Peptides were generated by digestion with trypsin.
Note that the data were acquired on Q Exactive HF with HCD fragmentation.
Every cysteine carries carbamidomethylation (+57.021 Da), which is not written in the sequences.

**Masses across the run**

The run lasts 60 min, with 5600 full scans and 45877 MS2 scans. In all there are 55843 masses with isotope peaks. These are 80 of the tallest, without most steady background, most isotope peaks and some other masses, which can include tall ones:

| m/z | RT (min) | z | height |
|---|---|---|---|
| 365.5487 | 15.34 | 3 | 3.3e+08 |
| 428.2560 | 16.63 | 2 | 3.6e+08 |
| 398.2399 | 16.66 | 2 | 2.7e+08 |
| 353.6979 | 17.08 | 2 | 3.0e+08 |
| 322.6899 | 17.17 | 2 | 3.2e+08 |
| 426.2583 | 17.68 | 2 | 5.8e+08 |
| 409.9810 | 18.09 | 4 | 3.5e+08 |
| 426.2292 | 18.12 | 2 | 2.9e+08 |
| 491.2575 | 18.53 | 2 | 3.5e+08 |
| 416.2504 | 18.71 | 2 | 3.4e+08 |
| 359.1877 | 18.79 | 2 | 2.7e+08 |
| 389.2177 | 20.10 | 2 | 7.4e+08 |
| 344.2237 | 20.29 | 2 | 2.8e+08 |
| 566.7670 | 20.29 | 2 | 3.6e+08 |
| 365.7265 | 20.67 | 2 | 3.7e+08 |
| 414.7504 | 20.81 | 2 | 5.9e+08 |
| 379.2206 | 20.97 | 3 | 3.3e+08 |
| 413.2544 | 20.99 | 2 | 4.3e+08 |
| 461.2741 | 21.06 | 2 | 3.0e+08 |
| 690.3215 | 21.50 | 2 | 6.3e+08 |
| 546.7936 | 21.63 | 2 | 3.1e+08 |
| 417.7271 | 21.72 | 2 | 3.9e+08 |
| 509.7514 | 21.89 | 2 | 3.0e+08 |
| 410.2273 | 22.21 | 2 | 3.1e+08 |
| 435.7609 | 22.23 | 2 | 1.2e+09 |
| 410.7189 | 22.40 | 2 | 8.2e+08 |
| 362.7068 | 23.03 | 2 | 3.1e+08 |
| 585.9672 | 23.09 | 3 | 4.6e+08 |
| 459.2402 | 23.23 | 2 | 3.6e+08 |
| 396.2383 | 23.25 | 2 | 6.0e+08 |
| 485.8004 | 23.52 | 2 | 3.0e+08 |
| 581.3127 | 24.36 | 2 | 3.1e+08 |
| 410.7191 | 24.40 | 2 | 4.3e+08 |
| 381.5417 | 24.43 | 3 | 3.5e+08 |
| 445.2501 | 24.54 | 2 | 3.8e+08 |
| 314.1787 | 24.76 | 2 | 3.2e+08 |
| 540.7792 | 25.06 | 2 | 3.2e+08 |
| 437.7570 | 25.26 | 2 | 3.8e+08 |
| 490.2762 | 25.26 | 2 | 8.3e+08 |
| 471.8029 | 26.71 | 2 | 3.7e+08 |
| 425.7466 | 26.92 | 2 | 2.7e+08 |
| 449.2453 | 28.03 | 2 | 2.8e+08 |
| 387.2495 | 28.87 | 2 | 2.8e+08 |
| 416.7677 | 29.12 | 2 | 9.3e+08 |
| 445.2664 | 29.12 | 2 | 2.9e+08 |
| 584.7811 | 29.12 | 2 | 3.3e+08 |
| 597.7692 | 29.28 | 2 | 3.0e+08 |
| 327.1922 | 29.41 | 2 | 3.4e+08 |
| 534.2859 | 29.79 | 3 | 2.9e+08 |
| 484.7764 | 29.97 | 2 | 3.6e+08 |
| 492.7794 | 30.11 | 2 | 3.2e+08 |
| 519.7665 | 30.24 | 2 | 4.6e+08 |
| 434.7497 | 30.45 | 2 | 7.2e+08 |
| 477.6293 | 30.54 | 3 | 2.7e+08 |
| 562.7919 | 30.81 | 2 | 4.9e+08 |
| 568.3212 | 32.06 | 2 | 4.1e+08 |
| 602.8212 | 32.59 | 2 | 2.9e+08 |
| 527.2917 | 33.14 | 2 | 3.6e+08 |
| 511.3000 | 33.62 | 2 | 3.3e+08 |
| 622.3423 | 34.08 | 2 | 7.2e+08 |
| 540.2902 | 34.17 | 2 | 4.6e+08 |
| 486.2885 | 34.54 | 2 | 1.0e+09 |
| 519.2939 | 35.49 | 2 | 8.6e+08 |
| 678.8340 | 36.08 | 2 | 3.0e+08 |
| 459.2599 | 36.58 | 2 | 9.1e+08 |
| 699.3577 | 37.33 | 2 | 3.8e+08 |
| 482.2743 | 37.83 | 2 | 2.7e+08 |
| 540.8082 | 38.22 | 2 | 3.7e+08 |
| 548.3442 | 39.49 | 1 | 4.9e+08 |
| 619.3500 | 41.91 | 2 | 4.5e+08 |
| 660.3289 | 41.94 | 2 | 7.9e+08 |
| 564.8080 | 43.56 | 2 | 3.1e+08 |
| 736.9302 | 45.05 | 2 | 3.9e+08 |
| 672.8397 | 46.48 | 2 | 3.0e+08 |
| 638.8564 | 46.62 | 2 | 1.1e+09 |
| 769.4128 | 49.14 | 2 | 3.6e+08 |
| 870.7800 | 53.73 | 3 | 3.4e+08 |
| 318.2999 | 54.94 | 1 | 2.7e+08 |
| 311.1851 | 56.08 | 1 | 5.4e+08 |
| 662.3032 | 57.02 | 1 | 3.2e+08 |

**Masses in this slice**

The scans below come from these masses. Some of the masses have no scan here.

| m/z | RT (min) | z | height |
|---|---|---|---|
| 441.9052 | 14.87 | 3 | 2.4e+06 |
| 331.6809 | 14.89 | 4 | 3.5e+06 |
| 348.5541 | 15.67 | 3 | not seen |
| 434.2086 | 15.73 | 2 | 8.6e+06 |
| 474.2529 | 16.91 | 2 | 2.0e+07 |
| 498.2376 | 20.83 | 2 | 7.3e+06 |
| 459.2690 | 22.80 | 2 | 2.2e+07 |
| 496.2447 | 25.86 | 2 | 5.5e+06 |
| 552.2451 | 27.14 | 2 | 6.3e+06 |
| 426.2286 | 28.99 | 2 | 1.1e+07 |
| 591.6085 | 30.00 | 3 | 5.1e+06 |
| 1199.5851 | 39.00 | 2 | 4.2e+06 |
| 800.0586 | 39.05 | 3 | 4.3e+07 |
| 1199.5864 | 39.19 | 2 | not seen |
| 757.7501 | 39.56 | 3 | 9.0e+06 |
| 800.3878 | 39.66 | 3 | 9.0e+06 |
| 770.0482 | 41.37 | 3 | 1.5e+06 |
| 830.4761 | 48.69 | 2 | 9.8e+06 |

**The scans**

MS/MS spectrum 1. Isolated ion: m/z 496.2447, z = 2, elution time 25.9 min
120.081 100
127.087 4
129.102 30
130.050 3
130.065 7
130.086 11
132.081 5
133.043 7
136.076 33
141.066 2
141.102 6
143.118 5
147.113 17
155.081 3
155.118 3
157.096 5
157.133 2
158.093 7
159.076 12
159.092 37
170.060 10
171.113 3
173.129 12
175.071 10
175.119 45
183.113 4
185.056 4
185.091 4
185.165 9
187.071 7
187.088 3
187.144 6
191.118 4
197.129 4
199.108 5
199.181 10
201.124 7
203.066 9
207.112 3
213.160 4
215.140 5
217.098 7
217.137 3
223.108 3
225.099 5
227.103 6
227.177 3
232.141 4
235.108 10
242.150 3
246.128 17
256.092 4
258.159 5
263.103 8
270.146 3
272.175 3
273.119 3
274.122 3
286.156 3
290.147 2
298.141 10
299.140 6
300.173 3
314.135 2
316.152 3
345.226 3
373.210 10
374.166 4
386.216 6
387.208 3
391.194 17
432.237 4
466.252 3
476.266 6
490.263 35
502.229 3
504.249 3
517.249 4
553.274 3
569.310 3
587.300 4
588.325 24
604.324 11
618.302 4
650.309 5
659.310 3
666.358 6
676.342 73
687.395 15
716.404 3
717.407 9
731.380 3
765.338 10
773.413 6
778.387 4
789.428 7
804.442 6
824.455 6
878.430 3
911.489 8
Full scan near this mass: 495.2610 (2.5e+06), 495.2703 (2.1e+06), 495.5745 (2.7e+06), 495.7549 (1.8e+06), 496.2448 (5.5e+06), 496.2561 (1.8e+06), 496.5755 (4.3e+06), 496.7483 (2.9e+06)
Likeliest peptide: DSIWVTDR
Posterior probability: 0.99
Peak labels: [(175.119, "y1"), (290.147, "y2"), (391.194, "y3"), (490.263, "y4"), (676.342, "y5"), (789.428, "y6"), (203.066, "b2"), (316.152, "b3"), (502.229, "b4"), (158.093, "y1-NH3"), (273.119, "y2-NH3"), (374.166, "y3-NH3"), (659.310, "y5-NH3"), (386.216, "y6-H2O^2+"), (185.056, "b2-H2O"), (298.141, "b3-H2O"), (175.071, "a2"), (159.092, "imm. W")]
Another precursor seems to contribute: CIIVMPEK, charge 2, m/z 495.26; its peaks: y1 147.113, b2 274.122, y3 373.210, b3 387.208, y4 504.249, y6 716.404

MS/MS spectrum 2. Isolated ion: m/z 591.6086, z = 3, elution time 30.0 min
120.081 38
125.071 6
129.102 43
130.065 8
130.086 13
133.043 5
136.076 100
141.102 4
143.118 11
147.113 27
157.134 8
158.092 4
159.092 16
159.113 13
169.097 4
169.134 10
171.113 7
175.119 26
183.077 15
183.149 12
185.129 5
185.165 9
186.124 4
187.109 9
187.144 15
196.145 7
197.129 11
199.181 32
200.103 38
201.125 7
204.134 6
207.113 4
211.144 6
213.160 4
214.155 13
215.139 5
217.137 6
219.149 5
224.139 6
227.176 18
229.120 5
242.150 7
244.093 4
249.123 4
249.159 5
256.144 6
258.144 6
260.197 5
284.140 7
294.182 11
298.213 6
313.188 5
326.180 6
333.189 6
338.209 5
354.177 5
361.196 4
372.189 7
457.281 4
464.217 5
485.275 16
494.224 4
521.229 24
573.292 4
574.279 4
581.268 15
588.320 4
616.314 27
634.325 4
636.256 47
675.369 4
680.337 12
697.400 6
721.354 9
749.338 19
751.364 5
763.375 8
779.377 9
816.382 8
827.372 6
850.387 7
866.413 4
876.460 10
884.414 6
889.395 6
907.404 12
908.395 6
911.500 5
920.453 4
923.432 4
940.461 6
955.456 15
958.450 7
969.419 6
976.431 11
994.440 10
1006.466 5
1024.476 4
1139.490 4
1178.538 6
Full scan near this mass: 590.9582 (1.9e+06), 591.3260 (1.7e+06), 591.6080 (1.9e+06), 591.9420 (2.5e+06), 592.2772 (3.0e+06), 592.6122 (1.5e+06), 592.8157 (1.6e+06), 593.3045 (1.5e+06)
Likeliest peptide: KGADIMYSGTIDCWR
Posterior probability: 0.99
Peak labels: [(175.119, "y1"), (361.196, "y2"), (521.229, "y3"), (636.256, "y4"), (749.338, "y5"), (850.387, "y6"), (907.404, "y7"), (994.440, "y8"), (186.124, "b2"), (372.189, "b4"), (485.275, "b5"), (616.314, "b6"), (779.377, "b7"), (866.413, "b8"), (923.432, "b9"), (1024.476, "b10"), (158.092, "y1-NH3"), (889.395, "y7-H2O"), (976.431, "y8-H2O"), (1139.490, "y9-H2O"), (169.097, "b2-NH3"), (120.081, "b3-H2O^2+"), (354.177, "b4-H2O"), (1006.466, "b10-H2O"), (588.320, "a6"), (244.093, "GAD internal"), (133.043, "imm. C(cam)"), (136.076, "imm. Y"), (159.092, "imm. W")]
Another precursor seems to contribute: ILAYSGLMEGK, charge 2, m/z 591.32; its peaks: y1 147.113, y2 204.134, b2 227.176, b3 298.213, y4 464.217, y6 634.325, y7 721.354, y8 884.414, y9 955.456

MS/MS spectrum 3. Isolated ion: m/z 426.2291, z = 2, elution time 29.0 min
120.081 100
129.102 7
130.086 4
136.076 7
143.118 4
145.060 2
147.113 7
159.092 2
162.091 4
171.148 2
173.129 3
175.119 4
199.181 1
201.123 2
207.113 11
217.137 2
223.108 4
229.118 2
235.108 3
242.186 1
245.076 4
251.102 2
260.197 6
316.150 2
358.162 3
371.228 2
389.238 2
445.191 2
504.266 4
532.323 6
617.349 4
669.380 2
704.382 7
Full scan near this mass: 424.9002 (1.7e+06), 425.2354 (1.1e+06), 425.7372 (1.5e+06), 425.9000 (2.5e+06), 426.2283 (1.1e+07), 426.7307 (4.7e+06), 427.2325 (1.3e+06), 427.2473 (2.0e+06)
Likeliest peptide: FSIDELK
Posterior probability: 0.99
Peak labels: [(147.113, "y1"), (260.197, "y2"), (389.238, "y3"), (504.266, "y4"), (617.349, "y5"), (704.382, "y6"), (235.108, "b2"), (129.102, "y1-H2O"), (130.086, "y1-NH3"), (242.186, "y2-H2O"), (371.228, "y3-H2O"), (207.113, "a2"), (173.129, "SI-CO internal"), (201.123, "SI internal"), (229.118, "ID internal"), (245.076, "DE internal"), (316.150, "SID internal"), (358.162, "IDE internal"), (445.191, "SIDE internal"), (120.081, "imm. F")]

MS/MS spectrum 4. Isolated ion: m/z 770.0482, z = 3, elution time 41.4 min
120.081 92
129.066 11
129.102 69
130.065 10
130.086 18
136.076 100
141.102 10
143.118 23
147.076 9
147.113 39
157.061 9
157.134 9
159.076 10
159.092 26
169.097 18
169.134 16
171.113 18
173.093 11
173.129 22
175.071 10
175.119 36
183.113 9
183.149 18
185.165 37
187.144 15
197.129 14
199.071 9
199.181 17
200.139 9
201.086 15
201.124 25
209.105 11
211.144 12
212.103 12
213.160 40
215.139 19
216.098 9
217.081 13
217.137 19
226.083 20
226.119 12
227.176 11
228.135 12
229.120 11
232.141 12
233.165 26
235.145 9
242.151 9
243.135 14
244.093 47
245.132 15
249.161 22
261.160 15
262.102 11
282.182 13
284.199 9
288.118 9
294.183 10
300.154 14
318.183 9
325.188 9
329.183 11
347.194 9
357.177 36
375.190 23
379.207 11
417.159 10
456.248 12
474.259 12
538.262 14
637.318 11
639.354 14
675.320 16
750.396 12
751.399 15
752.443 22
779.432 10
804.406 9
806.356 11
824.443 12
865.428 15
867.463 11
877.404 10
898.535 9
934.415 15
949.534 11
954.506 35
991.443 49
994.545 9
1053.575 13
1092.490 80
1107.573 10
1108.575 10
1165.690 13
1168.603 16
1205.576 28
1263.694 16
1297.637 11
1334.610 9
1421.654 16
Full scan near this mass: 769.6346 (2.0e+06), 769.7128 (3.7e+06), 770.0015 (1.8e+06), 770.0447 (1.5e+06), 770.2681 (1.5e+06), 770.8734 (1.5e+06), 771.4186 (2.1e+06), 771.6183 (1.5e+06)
Likeliest peptide: SSSIVLVAESEITGGAMHYAER with an M+1 precursor
Posterior probability: 0.50
Other contenders: SSSIVLVAESELTGGAMHYAER with an M+1 precursor, 0.50
Peak labels (best match): [(175.119, "y1"), (538.262, "y4"), (675.320, "y5"), (806.356, "y6"), (877.404, "y7"), (934.415, "y8"), (991.443, "y9"), (1092.490, "y10"), (1205.576, "y11"), (1334.610, "y12"), (1421.654, "y13"), (175.071, "b2"), (262.102, "b3"), (375.190, "b4"), (474.259, "b5"), (157.061, "b2-H2O"), (244.093, "b3-H2O"), (357.177, "b4-H2O"), (456.248, "b5-H2O"), (147.076, "a2"), (347.194, "a4"), (216.098, "TGG internal"), (284.199, "LVA internal"), (288.118, "AES internal"), (300.154, "VAE internal"), (329.183, "ITGG internal"), (417.159, "AESE internal"), (136.076, "imm. Y")]

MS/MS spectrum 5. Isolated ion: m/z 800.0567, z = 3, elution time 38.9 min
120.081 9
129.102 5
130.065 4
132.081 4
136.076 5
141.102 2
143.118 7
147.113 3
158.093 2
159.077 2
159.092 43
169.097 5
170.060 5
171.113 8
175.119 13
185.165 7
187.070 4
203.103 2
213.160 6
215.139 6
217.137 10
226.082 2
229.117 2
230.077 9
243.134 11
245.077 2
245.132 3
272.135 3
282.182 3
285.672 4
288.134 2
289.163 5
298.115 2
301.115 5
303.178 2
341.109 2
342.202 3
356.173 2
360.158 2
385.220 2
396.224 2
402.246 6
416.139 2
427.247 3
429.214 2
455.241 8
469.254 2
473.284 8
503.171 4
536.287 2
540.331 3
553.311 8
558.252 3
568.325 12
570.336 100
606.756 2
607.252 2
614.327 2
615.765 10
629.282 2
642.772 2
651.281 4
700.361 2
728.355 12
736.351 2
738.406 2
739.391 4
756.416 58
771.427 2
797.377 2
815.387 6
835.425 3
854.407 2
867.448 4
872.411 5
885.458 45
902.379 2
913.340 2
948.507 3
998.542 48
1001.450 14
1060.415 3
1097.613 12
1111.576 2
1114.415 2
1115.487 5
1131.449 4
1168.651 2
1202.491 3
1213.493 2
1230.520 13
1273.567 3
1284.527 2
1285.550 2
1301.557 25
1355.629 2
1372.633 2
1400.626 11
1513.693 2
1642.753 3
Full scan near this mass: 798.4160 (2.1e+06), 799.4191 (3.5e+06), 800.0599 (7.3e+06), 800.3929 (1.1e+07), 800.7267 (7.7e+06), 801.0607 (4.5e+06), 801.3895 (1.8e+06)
Likeliest peptide: VAFHLCSGENDAVLEWPALNR
Posterior probability: 0.99
Peak labels: [(175.119, "y1"), (289.163, "y2"), (402.246, "y3"), (473.284, "y4"), (570.336, "y5"), (285.672, "y5^2+"), (756.416, "y6"), (885.458, "y7"), (998.542, "y8"), (1097.613, "y9"), (1168.651, "y10"), (171.113, "b2"), (455.241, "b4"), (568.325, "b5"), (728.355, "b6"), (815.387, "b7"), (872.411, "b8"), (1001.450, "b9"), (1115.487, "b10"), (558.252, "b10^2+"), (1230.520, "b11"), (615.765, "b11^2+"), (1301.557, "b12"), (651.281, "b12^2+"), (1400.626, "b13"), (1642.753, "b15"), (158.093, "y1-NH3"), (272.135, "y2-NH3"), (385.220, "y3-NH3"), (553.311, "y5-NH3"), (739.391, "y6-NH3"), (867.448, "y7-H2O"), (797.377, "b7-H2O"), (1213.493, "b11-NH3"), (606.756, "b11-H2O^2+"), (607.252, "b11-NH3^2+"), (1284.527, "b12-NH3"), (642.772, "b12-NH3^2+"), (143.118, "a2"), (427.247, "a4"), (540.331, "a5"), (700.361, "a6"), (1273.567, "a12"), (1372.633, "a13"), (141.102, "PA-CO internal"), (159.077, "GE-CO internal"), (169.097, "PA internal"), (185.165, "VL-CO internal"), (187.070, "GE internal"), (213.160, "VL internal"), (215.139, "LE-CO internal"), (230.077, "ND internal"), (243.134, "LE internal"), (282.182, "PAL internal"), (301.115, "GEN internal"), (342.202, "VLE internal"), (356.173, "AFH internal"), (396.224, "PALN internal"), (416.139, "GEND internal"), (429.214, "LEW internal"), (469.254, "AFHL internal"), (120.081, "imm. F"), (159.092, "imm. W")]

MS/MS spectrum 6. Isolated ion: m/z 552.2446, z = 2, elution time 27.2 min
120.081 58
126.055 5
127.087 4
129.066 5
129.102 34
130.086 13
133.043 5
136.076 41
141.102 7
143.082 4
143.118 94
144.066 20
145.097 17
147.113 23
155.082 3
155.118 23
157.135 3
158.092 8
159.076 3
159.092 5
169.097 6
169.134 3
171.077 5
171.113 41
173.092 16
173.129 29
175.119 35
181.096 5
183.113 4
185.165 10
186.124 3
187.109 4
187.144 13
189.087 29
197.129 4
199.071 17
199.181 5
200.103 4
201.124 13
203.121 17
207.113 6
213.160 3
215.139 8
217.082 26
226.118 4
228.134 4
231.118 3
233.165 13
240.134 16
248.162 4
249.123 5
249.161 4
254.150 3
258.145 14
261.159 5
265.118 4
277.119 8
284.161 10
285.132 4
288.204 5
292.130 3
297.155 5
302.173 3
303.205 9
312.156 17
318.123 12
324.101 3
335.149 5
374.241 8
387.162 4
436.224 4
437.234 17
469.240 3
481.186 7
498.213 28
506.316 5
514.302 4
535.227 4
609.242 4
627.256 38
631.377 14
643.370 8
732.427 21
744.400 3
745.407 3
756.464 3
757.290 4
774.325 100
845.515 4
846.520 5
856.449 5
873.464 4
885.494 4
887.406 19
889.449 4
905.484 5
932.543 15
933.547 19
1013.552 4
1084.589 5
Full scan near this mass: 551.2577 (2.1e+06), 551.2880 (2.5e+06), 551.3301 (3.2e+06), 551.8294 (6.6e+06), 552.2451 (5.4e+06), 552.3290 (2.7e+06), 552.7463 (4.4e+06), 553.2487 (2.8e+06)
Likeliest peptide: DTIFEYCR
Posterior probability: 0.99
Peak labels: [(175.119, "y1"), (335.149, "y2"), (498.213, "y3"), (627.256, "y4"), (774.325, "y5"), (887.406, "y6"), (217.082, "b2"), (158.092, "y1-NH3"), (318.123, "y2-NH3"), (481.186, "y3-NH3"), (609.242, "y4-H2O"), (199.071, "b2-H2O"), (312.156, "b3-H2O"), (189.087, "a2"), (302.173, "a3"), (120.081, "imm. F"), (133.043, "imm. C(cam)"), (136.076, "imm. Y")]

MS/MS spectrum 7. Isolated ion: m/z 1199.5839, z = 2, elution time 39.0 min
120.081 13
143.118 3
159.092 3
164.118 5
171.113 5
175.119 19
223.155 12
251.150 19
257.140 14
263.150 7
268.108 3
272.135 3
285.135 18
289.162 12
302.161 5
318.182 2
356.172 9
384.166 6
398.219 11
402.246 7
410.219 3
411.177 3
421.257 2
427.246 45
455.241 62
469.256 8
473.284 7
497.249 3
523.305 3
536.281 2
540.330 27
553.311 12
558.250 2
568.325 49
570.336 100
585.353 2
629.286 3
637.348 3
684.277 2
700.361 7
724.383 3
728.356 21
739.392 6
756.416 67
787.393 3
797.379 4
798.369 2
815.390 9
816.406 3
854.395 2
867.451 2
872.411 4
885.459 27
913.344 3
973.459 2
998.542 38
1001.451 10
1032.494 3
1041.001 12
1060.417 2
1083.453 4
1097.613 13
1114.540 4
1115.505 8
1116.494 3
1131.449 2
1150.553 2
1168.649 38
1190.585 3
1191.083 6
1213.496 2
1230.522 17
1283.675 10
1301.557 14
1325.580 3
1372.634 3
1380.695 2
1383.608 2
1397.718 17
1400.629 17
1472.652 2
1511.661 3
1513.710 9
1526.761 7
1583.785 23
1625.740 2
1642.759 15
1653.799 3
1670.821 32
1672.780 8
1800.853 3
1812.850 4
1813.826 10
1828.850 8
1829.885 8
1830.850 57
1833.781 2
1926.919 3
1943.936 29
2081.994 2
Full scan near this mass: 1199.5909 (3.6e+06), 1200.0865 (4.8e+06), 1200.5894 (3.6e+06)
The same neutral mass as scan 5, at another charge and at about the same time. The peaks in common include scan 5's y3, y4, y5, y6, y7, y8, y9 and y10.
Likeliest peptide: VAFHLCSGENDAVLEWPALNR
Posterior probability: 0.99
Peak labels: [(175.119, "y1"), (289.162, "y2"), (402.246, "y3"), (473.284, "y4"), (570.336, "y5"), (756.416, "y6"), (885.459, "y7"), (998.542, "y8"), (1097.613, "y9"), (1168.649, "y10"), (1283.675, "y11"), (1397.718, "y12"), (1526.761, "y13"), (1583.785, "y14"), (1670.821, "y15"), (1830.850, "y16"), (1943.936, "y17"), (1041.001, "y18^2+"), (1114.540, "y19^2+"), (171.113, "b2"), (318.182, "b3"), (455.241, "b4"), (568.325, "b5"), (728.356, "b6"), (815.390, "b7"), (872.411, "b8"), (1001.451, "b9"), (1115.505, "b10"), (558.250, "b10^2+"), (1230.522, "b11"), (1301.557, "b12"), (1400.629, "b13"), (1513.710, "b14"), (1642.759, "b15"), (1828.850, "b16"), (272.135, "y2-NH3"), (553.311, "y5-NH3"), (739.392, "y6-NH3"), (867.451, "y7-H2O"), (1380.695, "y12-NH3"), (1653.799, "y15-NH3"), (1812.850, "y16-H2O"), (1813.826, "y16-NH3"), (1926.919, "y17-NH3"), (1032.494, "y18-NH3^2+"), (797.379, "b7-H2O"), (854.395, "b8-H2O"), (1213.496, "b11-NH3"), (1383.608, "b13-NH3"), (1625.740, "b15-NH3"), (143.118, "a2"), (427.246, "a4"), (540.330, "a5"), (700.361, "a6"), (787.393, "a7"), (973.459, "a9"), (1372.634, "a13"), (1190.585, "precursor-H2O^2+"), (1191.083, "precursor-NH3^2+"), (223.155, "HL-CO internal"), (251.150, "HL internal"), (257.140, "FH-CO internal"), (285.135, "FH internal"), (356.172, "AFH internal"), (398.219, "FHL internal"), (469.256, "AFHL internal"), (120.081, "imm. F"), (159.092, "imm. W")]

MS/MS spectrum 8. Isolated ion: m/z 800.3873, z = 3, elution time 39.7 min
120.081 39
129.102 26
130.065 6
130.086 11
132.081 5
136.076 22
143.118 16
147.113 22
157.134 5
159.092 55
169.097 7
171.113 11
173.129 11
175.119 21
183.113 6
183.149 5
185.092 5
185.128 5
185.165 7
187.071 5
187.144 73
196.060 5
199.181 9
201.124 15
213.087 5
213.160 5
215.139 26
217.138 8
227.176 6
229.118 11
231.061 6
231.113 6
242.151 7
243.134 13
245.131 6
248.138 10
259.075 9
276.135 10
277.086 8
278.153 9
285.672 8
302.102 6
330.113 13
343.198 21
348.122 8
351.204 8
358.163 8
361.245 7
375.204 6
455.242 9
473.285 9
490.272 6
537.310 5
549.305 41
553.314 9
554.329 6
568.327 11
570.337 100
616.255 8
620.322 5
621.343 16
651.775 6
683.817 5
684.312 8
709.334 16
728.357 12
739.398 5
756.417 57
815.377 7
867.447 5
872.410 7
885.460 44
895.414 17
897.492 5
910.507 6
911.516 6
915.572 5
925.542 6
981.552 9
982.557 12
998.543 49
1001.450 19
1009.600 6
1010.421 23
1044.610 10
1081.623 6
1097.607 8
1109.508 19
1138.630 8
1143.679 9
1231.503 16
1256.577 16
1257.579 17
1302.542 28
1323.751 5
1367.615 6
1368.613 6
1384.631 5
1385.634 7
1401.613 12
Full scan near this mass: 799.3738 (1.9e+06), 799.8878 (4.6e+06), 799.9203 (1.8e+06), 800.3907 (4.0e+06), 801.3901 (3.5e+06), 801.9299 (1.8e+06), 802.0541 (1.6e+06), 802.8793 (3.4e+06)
Relative to scan 7, this peptide measures about 0.99 Da heavier. The peaks in common include scan 7's b9, y1, y4, y5, y6, y7, y8 and y9. Shifted by that mass: that scan's b11 to 1231.503, b12 to 1302.542, b13 to 1401.613.
Likeliest peptide: VAFHLCSGEN[+0.9840]DAVLEWPALNR
Posterior probability: 0.95
Peak labels: [(175.119, "y1"), (473.285, "y4"), (570.337, "y5"), (285.672, "y5^2+"), (756.417, "y6"), (885.460, "y7"), (998.543, "y8"), (1097.607, "y9"), (549.305, "y9^2+"), (171.113, "b2"), (455.242, "b4"), (568.327, "b5"), (728.357, "b6"), (872.410, "b8"), (1001.450, "b9"), (1231.503, "b11"), (616.255, "b11^2+"), (1302.542, "b12"), (651.775, "b12^2+"), (1401.613, "b13"), (553.314, "y5-NH3"), (867.447, "y7-H2O"), (143.118, "a2"), (157.134, "AL-CO internal"), (169.097, "PA internal"), (185.128, "AL internal"), (185.165, "VL-CO internal"), (187.071, "GE internal"), (213.160, "VL internal"), (215.139, "LE-CO internal"), (231.061, "N[+0.9840]D internal"), (243.134, "LE internal"), (120.081, "imm. F"), (159.092, "imm. W")]

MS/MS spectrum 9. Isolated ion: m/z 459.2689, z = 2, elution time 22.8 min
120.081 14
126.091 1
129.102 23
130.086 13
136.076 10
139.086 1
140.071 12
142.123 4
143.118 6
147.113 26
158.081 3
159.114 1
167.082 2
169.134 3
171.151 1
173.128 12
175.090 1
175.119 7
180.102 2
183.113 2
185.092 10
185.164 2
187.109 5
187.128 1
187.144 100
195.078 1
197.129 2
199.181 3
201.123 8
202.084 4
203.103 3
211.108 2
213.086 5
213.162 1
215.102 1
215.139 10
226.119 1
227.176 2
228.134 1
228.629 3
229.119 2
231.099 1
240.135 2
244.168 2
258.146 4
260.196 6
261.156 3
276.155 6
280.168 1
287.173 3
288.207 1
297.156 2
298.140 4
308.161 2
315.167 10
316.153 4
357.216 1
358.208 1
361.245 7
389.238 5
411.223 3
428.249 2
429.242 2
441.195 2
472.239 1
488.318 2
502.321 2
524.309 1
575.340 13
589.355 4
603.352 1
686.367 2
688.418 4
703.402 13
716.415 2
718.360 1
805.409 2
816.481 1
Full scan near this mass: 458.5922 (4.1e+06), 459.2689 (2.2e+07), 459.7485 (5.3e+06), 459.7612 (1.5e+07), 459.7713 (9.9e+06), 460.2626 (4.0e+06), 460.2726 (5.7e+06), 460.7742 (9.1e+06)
Likeliest peptide: TLNSLIEK
Posterior probability: 0.99
Peak labels: [(147.113, "y1"), (276.155, "y2"), (389.238, "y3"), (502.321, "y4"), (589.355, "y5"), (703.402, "y6"), (816.481, "y7"), (215.139, "b2"), (129.102, "y1-H2O"), (130.086, "y1-NH3"), (258.146, "y2-H2O"), (686.367, "y6-NH3"), (197.129, "b2-H2O"), (187.144, "a2"), (173.128, "SL-CO internal"), (183.113, "SL-H2O internal"), (199.181, "LI-CO internal"), (201.123, "SL internal"), (202.084, "NS internal"), (227.176, "LI internal"), (228.134, "LN internal"), (297.156, "LNS-H2O internal"), (315.167, "LNS internal"), (428.249, "LNSL internal")]

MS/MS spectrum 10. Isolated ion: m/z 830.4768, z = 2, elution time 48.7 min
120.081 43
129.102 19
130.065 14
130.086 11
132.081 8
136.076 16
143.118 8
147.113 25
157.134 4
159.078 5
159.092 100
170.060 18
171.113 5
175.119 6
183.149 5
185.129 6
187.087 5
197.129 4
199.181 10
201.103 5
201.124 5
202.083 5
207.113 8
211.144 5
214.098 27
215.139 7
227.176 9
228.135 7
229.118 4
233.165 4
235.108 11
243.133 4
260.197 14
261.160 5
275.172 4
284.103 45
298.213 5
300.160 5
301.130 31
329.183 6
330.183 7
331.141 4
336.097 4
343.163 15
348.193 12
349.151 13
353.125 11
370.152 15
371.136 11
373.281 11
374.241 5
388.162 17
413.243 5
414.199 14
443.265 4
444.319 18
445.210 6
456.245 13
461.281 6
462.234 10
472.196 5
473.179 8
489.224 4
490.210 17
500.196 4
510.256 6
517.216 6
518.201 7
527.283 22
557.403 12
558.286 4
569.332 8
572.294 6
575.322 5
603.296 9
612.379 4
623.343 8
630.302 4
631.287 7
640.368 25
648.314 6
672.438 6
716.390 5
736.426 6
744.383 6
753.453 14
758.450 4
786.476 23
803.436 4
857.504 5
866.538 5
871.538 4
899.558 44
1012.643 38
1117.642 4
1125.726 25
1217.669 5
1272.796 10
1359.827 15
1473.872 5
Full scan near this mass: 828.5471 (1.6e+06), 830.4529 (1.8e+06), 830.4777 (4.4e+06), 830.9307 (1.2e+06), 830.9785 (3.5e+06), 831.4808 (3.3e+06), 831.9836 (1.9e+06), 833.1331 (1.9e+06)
Likeliest peptide: no peptide assigned

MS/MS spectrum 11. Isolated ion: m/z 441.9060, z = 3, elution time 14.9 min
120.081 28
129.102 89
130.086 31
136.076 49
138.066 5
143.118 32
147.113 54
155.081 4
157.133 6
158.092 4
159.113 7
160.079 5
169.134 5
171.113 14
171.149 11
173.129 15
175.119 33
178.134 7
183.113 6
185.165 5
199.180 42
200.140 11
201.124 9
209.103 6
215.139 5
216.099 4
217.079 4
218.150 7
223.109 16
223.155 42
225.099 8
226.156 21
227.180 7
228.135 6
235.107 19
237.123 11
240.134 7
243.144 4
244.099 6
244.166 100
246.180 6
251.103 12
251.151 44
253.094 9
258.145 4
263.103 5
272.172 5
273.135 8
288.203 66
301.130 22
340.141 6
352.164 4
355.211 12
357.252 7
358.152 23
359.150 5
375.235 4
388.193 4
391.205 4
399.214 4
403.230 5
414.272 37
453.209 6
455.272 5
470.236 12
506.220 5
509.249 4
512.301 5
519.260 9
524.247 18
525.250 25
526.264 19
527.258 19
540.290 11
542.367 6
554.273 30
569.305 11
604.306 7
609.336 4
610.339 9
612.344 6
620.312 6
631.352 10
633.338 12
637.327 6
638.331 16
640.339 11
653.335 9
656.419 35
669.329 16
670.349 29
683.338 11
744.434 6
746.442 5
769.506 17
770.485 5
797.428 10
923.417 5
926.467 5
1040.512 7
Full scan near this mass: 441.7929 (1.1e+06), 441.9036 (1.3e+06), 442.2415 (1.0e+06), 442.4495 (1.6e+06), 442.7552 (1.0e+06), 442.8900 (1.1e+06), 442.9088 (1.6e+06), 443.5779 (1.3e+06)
Likeliest peptide: LGINEKEHDIR
Posterior probability: 0.90
Peak labels: [(175.119, "y1"), (288.203, "y2"), (403.230, "y3"), (540.290, "y4"), (669.329, "y5"), (797.428, "y6"), (399.214, "y6^2+"), (926.467, "y7"), (1040.512, "y8"), (171.113, "b2"), (158.092, "y1-NH3"), (143.118, "a2")]

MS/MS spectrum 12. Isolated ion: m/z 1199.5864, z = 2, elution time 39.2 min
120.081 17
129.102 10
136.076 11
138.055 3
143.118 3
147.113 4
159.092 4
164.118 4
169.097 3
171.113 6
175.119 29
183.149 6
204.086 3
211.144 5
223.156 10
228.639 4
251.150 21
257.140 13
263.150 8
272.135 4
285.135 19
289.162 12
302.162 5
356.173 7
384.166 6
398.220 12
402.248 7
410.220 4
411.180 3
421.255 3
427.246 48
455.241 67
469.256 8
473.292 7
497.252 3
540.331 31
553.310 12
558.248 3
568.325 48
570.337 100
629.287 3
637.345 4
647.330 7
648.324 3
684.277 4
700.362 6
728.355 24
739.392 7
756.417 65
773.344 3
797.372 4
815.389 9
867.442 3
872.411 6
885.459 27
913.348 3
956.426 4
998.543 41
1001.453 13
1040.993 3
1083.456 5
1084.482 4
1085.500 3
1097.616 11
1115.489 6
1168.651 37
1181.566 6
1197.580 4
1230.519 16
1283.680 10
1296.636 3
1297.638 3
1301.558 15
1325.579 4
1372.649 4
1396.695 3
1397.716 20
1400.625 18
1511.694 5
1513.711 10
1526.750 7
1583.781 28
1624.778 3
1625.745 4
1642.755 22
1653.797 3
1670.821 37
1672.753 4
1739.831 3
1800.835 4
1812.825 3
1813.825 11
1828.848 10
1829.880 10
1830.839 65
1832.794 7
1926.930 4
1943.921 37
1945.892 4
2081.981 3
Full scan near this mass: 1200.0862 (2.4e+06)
Same precursor as scan 7 and at about the same time. Shared peaks include scan 7's y11, y12, y13, y14, y15, y16, y17 and y18^2+.
Likeliest peptide: VAFHLCSGENDAVLEWPALNR
Posterior probability: 0.99
Peak labels: [(175.119, "y1"), (289.162, "y2"), (402.248, "y3"), (570.337, "y5"), (756.417, "y6"), (885.459, "y7"), (998.543, "y8"), (1097.616, "y9"), (1168.651, "y10"), (1283.680, "y11"), (1397.716, "y12"), (1526.750, "y13"), (1583.781, "y14"), (1670.821, "y15"), (1830.839, "y16"), (1943.921, "y17"), (1040.993, "y18^2+"), (171.113, "b2"), (455.241, "b4"), (568.325, "b5"), (728.355, "b6"), (815.389, "b7"), (872.411, "b8"), (1001.453, "b9"), (1115.489, "b10"), (558.248, "b10^2+"), (1230.519, "b11"), (1301.558, "b12"), (1400.625, "b13"), (1513.711, "b14"), (1642.755, "b15"), (1828.848, "b16"), (272.135, "y2-NH3"), (553.310, "y5-NH3"), (739.392, "y6-NH3"), (867.442, "y7-H2O"), (1653.797, "y15-NH3"), (1812.825, "y16-H2O"), (1813.825, "y16-NH3"), (797.372, "b7-H2O"), (1625.745, "b15-NH3"), (143.118, "a2"), (427.246, "a4"), (540.331, "a5"), (700.362, "a6"), (1800.835, "a16"), (169.097, "PA internal"), (223.156, "HL-CO internal"), (251.150, "HL internal"), (257.140, "FH-CO internal"), (285.135, "FH internal"), (356.173, "AFH internal"), (398.220, "FHL internal"), (411.180, "HLC internal"), (469.256, "AFHL internal"), (120.081, "imm. F"), (159.092, "imm. W")]

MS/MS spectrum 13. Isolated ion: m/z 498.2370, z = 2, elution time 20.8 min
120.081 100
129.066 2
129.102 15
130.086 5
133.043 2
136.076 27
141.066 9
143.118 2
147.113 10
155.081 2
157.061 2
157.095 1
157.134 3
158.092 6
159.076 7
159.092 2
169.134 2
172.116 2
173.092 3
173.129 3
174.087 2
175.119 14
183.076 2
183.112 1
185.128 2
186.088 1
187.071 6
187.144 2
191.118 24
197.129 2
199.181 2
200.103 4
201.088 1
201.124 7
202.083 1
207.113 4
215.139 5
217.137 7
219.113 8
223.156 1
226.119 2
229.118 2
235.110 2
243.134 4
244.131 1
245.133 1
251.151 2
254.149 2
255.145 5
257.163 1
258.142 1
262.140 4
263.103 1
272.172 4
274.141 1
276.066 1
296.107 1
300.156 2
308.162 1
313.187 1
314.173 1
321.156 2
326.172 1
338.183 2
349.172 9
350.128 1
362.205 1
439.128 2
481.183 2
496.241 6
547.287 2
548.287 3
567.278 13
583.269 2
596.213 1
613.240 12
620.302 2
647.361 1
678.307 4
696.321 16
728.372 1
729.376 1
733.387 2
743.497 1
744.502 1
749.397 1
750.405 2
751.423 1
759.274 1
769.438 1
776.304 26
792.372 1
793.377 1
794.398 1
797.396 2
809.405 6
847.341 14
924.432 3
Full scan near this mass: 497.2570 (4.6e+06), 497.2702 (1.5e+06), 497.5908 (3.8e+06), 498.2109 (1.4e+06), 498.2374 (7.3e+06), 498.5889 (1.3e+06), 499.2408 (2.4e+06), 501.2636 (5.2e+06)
Likeliest peptide: ADIEAFSDK
Posterior probability: 0.99
Peak labels: [(147.113, "y1"), (262.140, "y2"), (349.172, "y3"), (496.241, "y4"), (567.278, "y5"), (696.321, "y6"), (809.405, "y7"), (924.432, "y8"), (187.071, "b2"), (300.156, "b3"), (129.102, "y1-H2O"), (130.086, "y1-NH3"), (244.131, "y2-H2O"), (678.307, "y6-H2O"), (792.372, "y7-NH3"), (159.076, "a2"), (314.173, "IEA internal"), (120.081, "imm. F")]

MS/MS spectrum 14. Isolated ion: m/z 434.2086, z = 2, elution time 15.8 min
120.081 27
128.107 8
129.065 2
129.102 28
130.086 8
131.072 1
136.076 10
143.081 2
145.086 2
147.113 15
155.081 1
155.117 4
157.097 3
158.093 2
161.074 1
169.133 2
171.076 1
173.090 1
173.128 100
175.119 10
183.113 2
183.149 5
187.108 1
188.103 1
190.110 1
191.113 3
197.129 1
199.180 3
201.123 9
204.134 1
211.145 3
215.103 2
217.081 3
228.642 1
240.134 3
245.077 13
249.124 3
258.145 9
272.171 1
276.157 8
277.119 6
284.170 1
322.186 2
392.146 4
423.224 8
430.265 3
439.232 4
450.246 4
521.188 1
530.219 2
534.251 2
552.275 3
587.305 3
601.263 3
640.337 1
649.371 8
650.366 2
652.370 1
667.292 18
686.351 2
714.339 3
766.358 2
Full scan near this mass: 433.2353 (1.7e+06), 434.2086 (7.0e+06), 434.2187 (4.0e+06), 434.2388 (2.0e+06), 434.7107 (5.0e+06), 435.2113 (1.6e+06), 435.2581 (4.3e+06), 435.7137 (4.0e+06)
Likeliest peptide: TVDEFEK
Posterior probability: 0.99
Peak labels: [(147.113, "y1"), (276.157, "y2"), (423.224, "y3"), (667.292, "y5"), (766.358, "y6"), (201.123, "b2"), (129.102, "y1-H2O"), (130.086, "y1-NH3"), (258.145, "y2-H2O"), (534.251, "y4-H2O"), (183.113, "b2-H2O"), (173.128, "a2"), (187.108, "VD-CO internal"), (215.103, "VD internal"), (217.081, "DE-CO internal"), (245.077, "DE internal"), (249.124, "EF-CO internal"), (277.119, "EF internal"), (392.146, "DEF internal"), (521.188, "DEFE internal"), (120.081, "imm. F")]

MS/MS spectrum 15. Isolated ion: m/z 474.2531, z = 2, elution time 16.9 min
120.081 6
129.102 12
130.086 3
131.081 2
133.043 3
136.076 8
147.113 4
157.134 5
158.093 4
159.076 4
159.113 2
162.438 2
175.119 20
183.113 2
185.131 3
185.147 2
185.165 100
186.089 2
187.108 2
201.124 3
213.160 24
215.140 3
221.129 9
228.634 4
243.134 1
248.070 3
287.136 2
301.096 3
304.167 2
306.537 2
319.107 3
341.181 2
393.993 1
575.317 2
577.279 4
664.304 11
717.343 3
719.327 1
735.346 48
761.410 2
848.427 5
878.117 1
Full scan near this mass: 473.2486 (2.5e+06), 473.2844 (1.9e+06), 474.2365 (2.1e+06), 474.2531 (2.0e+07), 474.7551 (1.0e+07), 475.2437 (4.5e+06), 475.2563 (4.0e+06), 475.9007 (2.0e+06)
Likeliest peptide: VIASCIER
Posterior probability: 0.95
Peak labels: [(175.119, "y1"), (304.167, "y2"), (577.279, "y4"), (664.304, "y5"), (735.346, "y6"), (848.427, "y7"), (213.160, "b2"), (158.093, "y1-NH3"), (287.136, "y2-NH3"), (717.343, "y6-H2O"), (185.165, "a2"), (131.081, "AS-CO internal"), (159.076, "AS internal"), (215.140, "IE-CO internal"), (243.134, "IE internal"), (248.070, "SC internal"), (301.096, "ASC-H2O internal"), (319.107, "ASC internal"), (133.043, "imm. C(cam)")]

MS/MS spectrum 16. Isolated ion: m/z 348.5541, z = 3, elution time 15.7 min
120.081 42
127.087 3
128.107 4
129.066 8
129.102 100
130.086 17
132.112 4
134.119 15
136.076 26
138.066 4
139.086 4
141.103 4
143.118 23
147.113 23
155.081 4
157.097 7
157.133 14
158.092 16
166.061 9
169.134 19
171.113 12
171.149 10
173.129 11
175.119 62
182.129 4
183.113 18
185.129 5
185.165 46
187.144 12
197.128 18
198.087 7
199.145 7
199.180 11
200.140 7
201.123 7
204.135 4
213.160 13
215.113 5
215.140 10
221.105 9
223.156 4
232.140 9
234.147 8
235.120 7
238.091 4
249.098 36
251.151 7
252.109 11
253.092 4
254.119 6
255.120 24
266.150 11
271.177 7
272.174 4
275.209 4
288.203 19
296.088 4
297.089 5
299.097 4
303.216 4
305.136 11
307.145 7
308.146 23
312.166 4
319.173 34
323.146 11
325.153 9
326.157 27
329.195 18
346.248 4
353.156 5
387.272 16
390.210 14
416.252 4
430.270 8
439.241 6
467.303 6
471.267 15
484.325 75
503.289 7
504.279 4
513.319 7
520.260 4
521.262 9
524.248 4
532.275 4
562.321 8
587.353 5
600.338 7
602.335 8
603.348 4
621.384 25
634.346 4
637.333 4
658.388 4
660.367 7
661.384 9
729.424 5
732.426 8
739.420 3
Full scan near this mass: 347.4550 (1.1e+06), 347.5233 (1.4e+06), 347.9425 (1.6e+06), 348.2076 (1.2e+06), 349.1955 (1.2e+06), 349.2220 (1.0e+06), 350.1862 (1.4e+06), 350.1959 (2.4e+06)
Likeliest peptide: VIVAVTDAKK
Posterior probability: 0.90
Peak labels: [(147.113, "y1"), (275.209, "y2"), (346.248, "y3"), (562.321, "y5"), (661.384, "y6"), (732.426, "y7"), (416.252, "y8^2+"), (213.160, "b2"), (129.102, "y1-H2O"), (130.086, "y1-NH3"), (185.165, "a2")]

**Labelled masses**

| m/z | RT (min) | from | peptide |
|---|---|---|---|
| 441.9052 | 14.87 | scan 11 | LGINEKEHDIR |
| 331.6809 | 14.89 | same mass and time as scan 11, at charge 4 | LGINEKEHDIR |
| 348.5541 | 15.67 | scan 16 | VIVAVTDAKK |
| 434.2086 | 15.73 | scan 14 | TVDEFEK |
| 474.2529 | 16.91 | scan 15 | VIASCIER |
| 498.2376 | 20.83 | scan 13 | ADIEAFSDK |
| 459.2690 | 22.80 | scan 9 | TLNSLIEK |
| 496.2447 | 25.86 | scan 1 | DSIWVTDR |
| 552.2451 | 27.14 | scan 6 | DTIFEYCR |
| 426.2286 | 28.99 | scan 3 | FSIDELK |
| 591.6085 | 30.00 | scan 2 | KGADIMYSGTIDCWR |
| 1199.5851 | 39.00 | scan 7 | VAFHLCSGENDAVLEWPALNR |
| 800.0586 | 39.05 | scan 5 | VAFHLCSGENDAVLEWPALNR |
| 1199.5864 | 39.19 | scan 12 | VAFHLCSGENDAVLEWPALNR |
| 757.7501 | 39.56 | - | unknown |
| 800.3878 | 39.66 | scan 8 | VAFHLCSGEN[+0.9840]DAVLEWPALNR |
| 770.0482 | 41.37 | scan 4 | SSSIVLVAESEITGGAMHYAER with an M+1 precursor (I or L uncertain) |
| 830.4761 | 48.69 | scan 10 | unknown |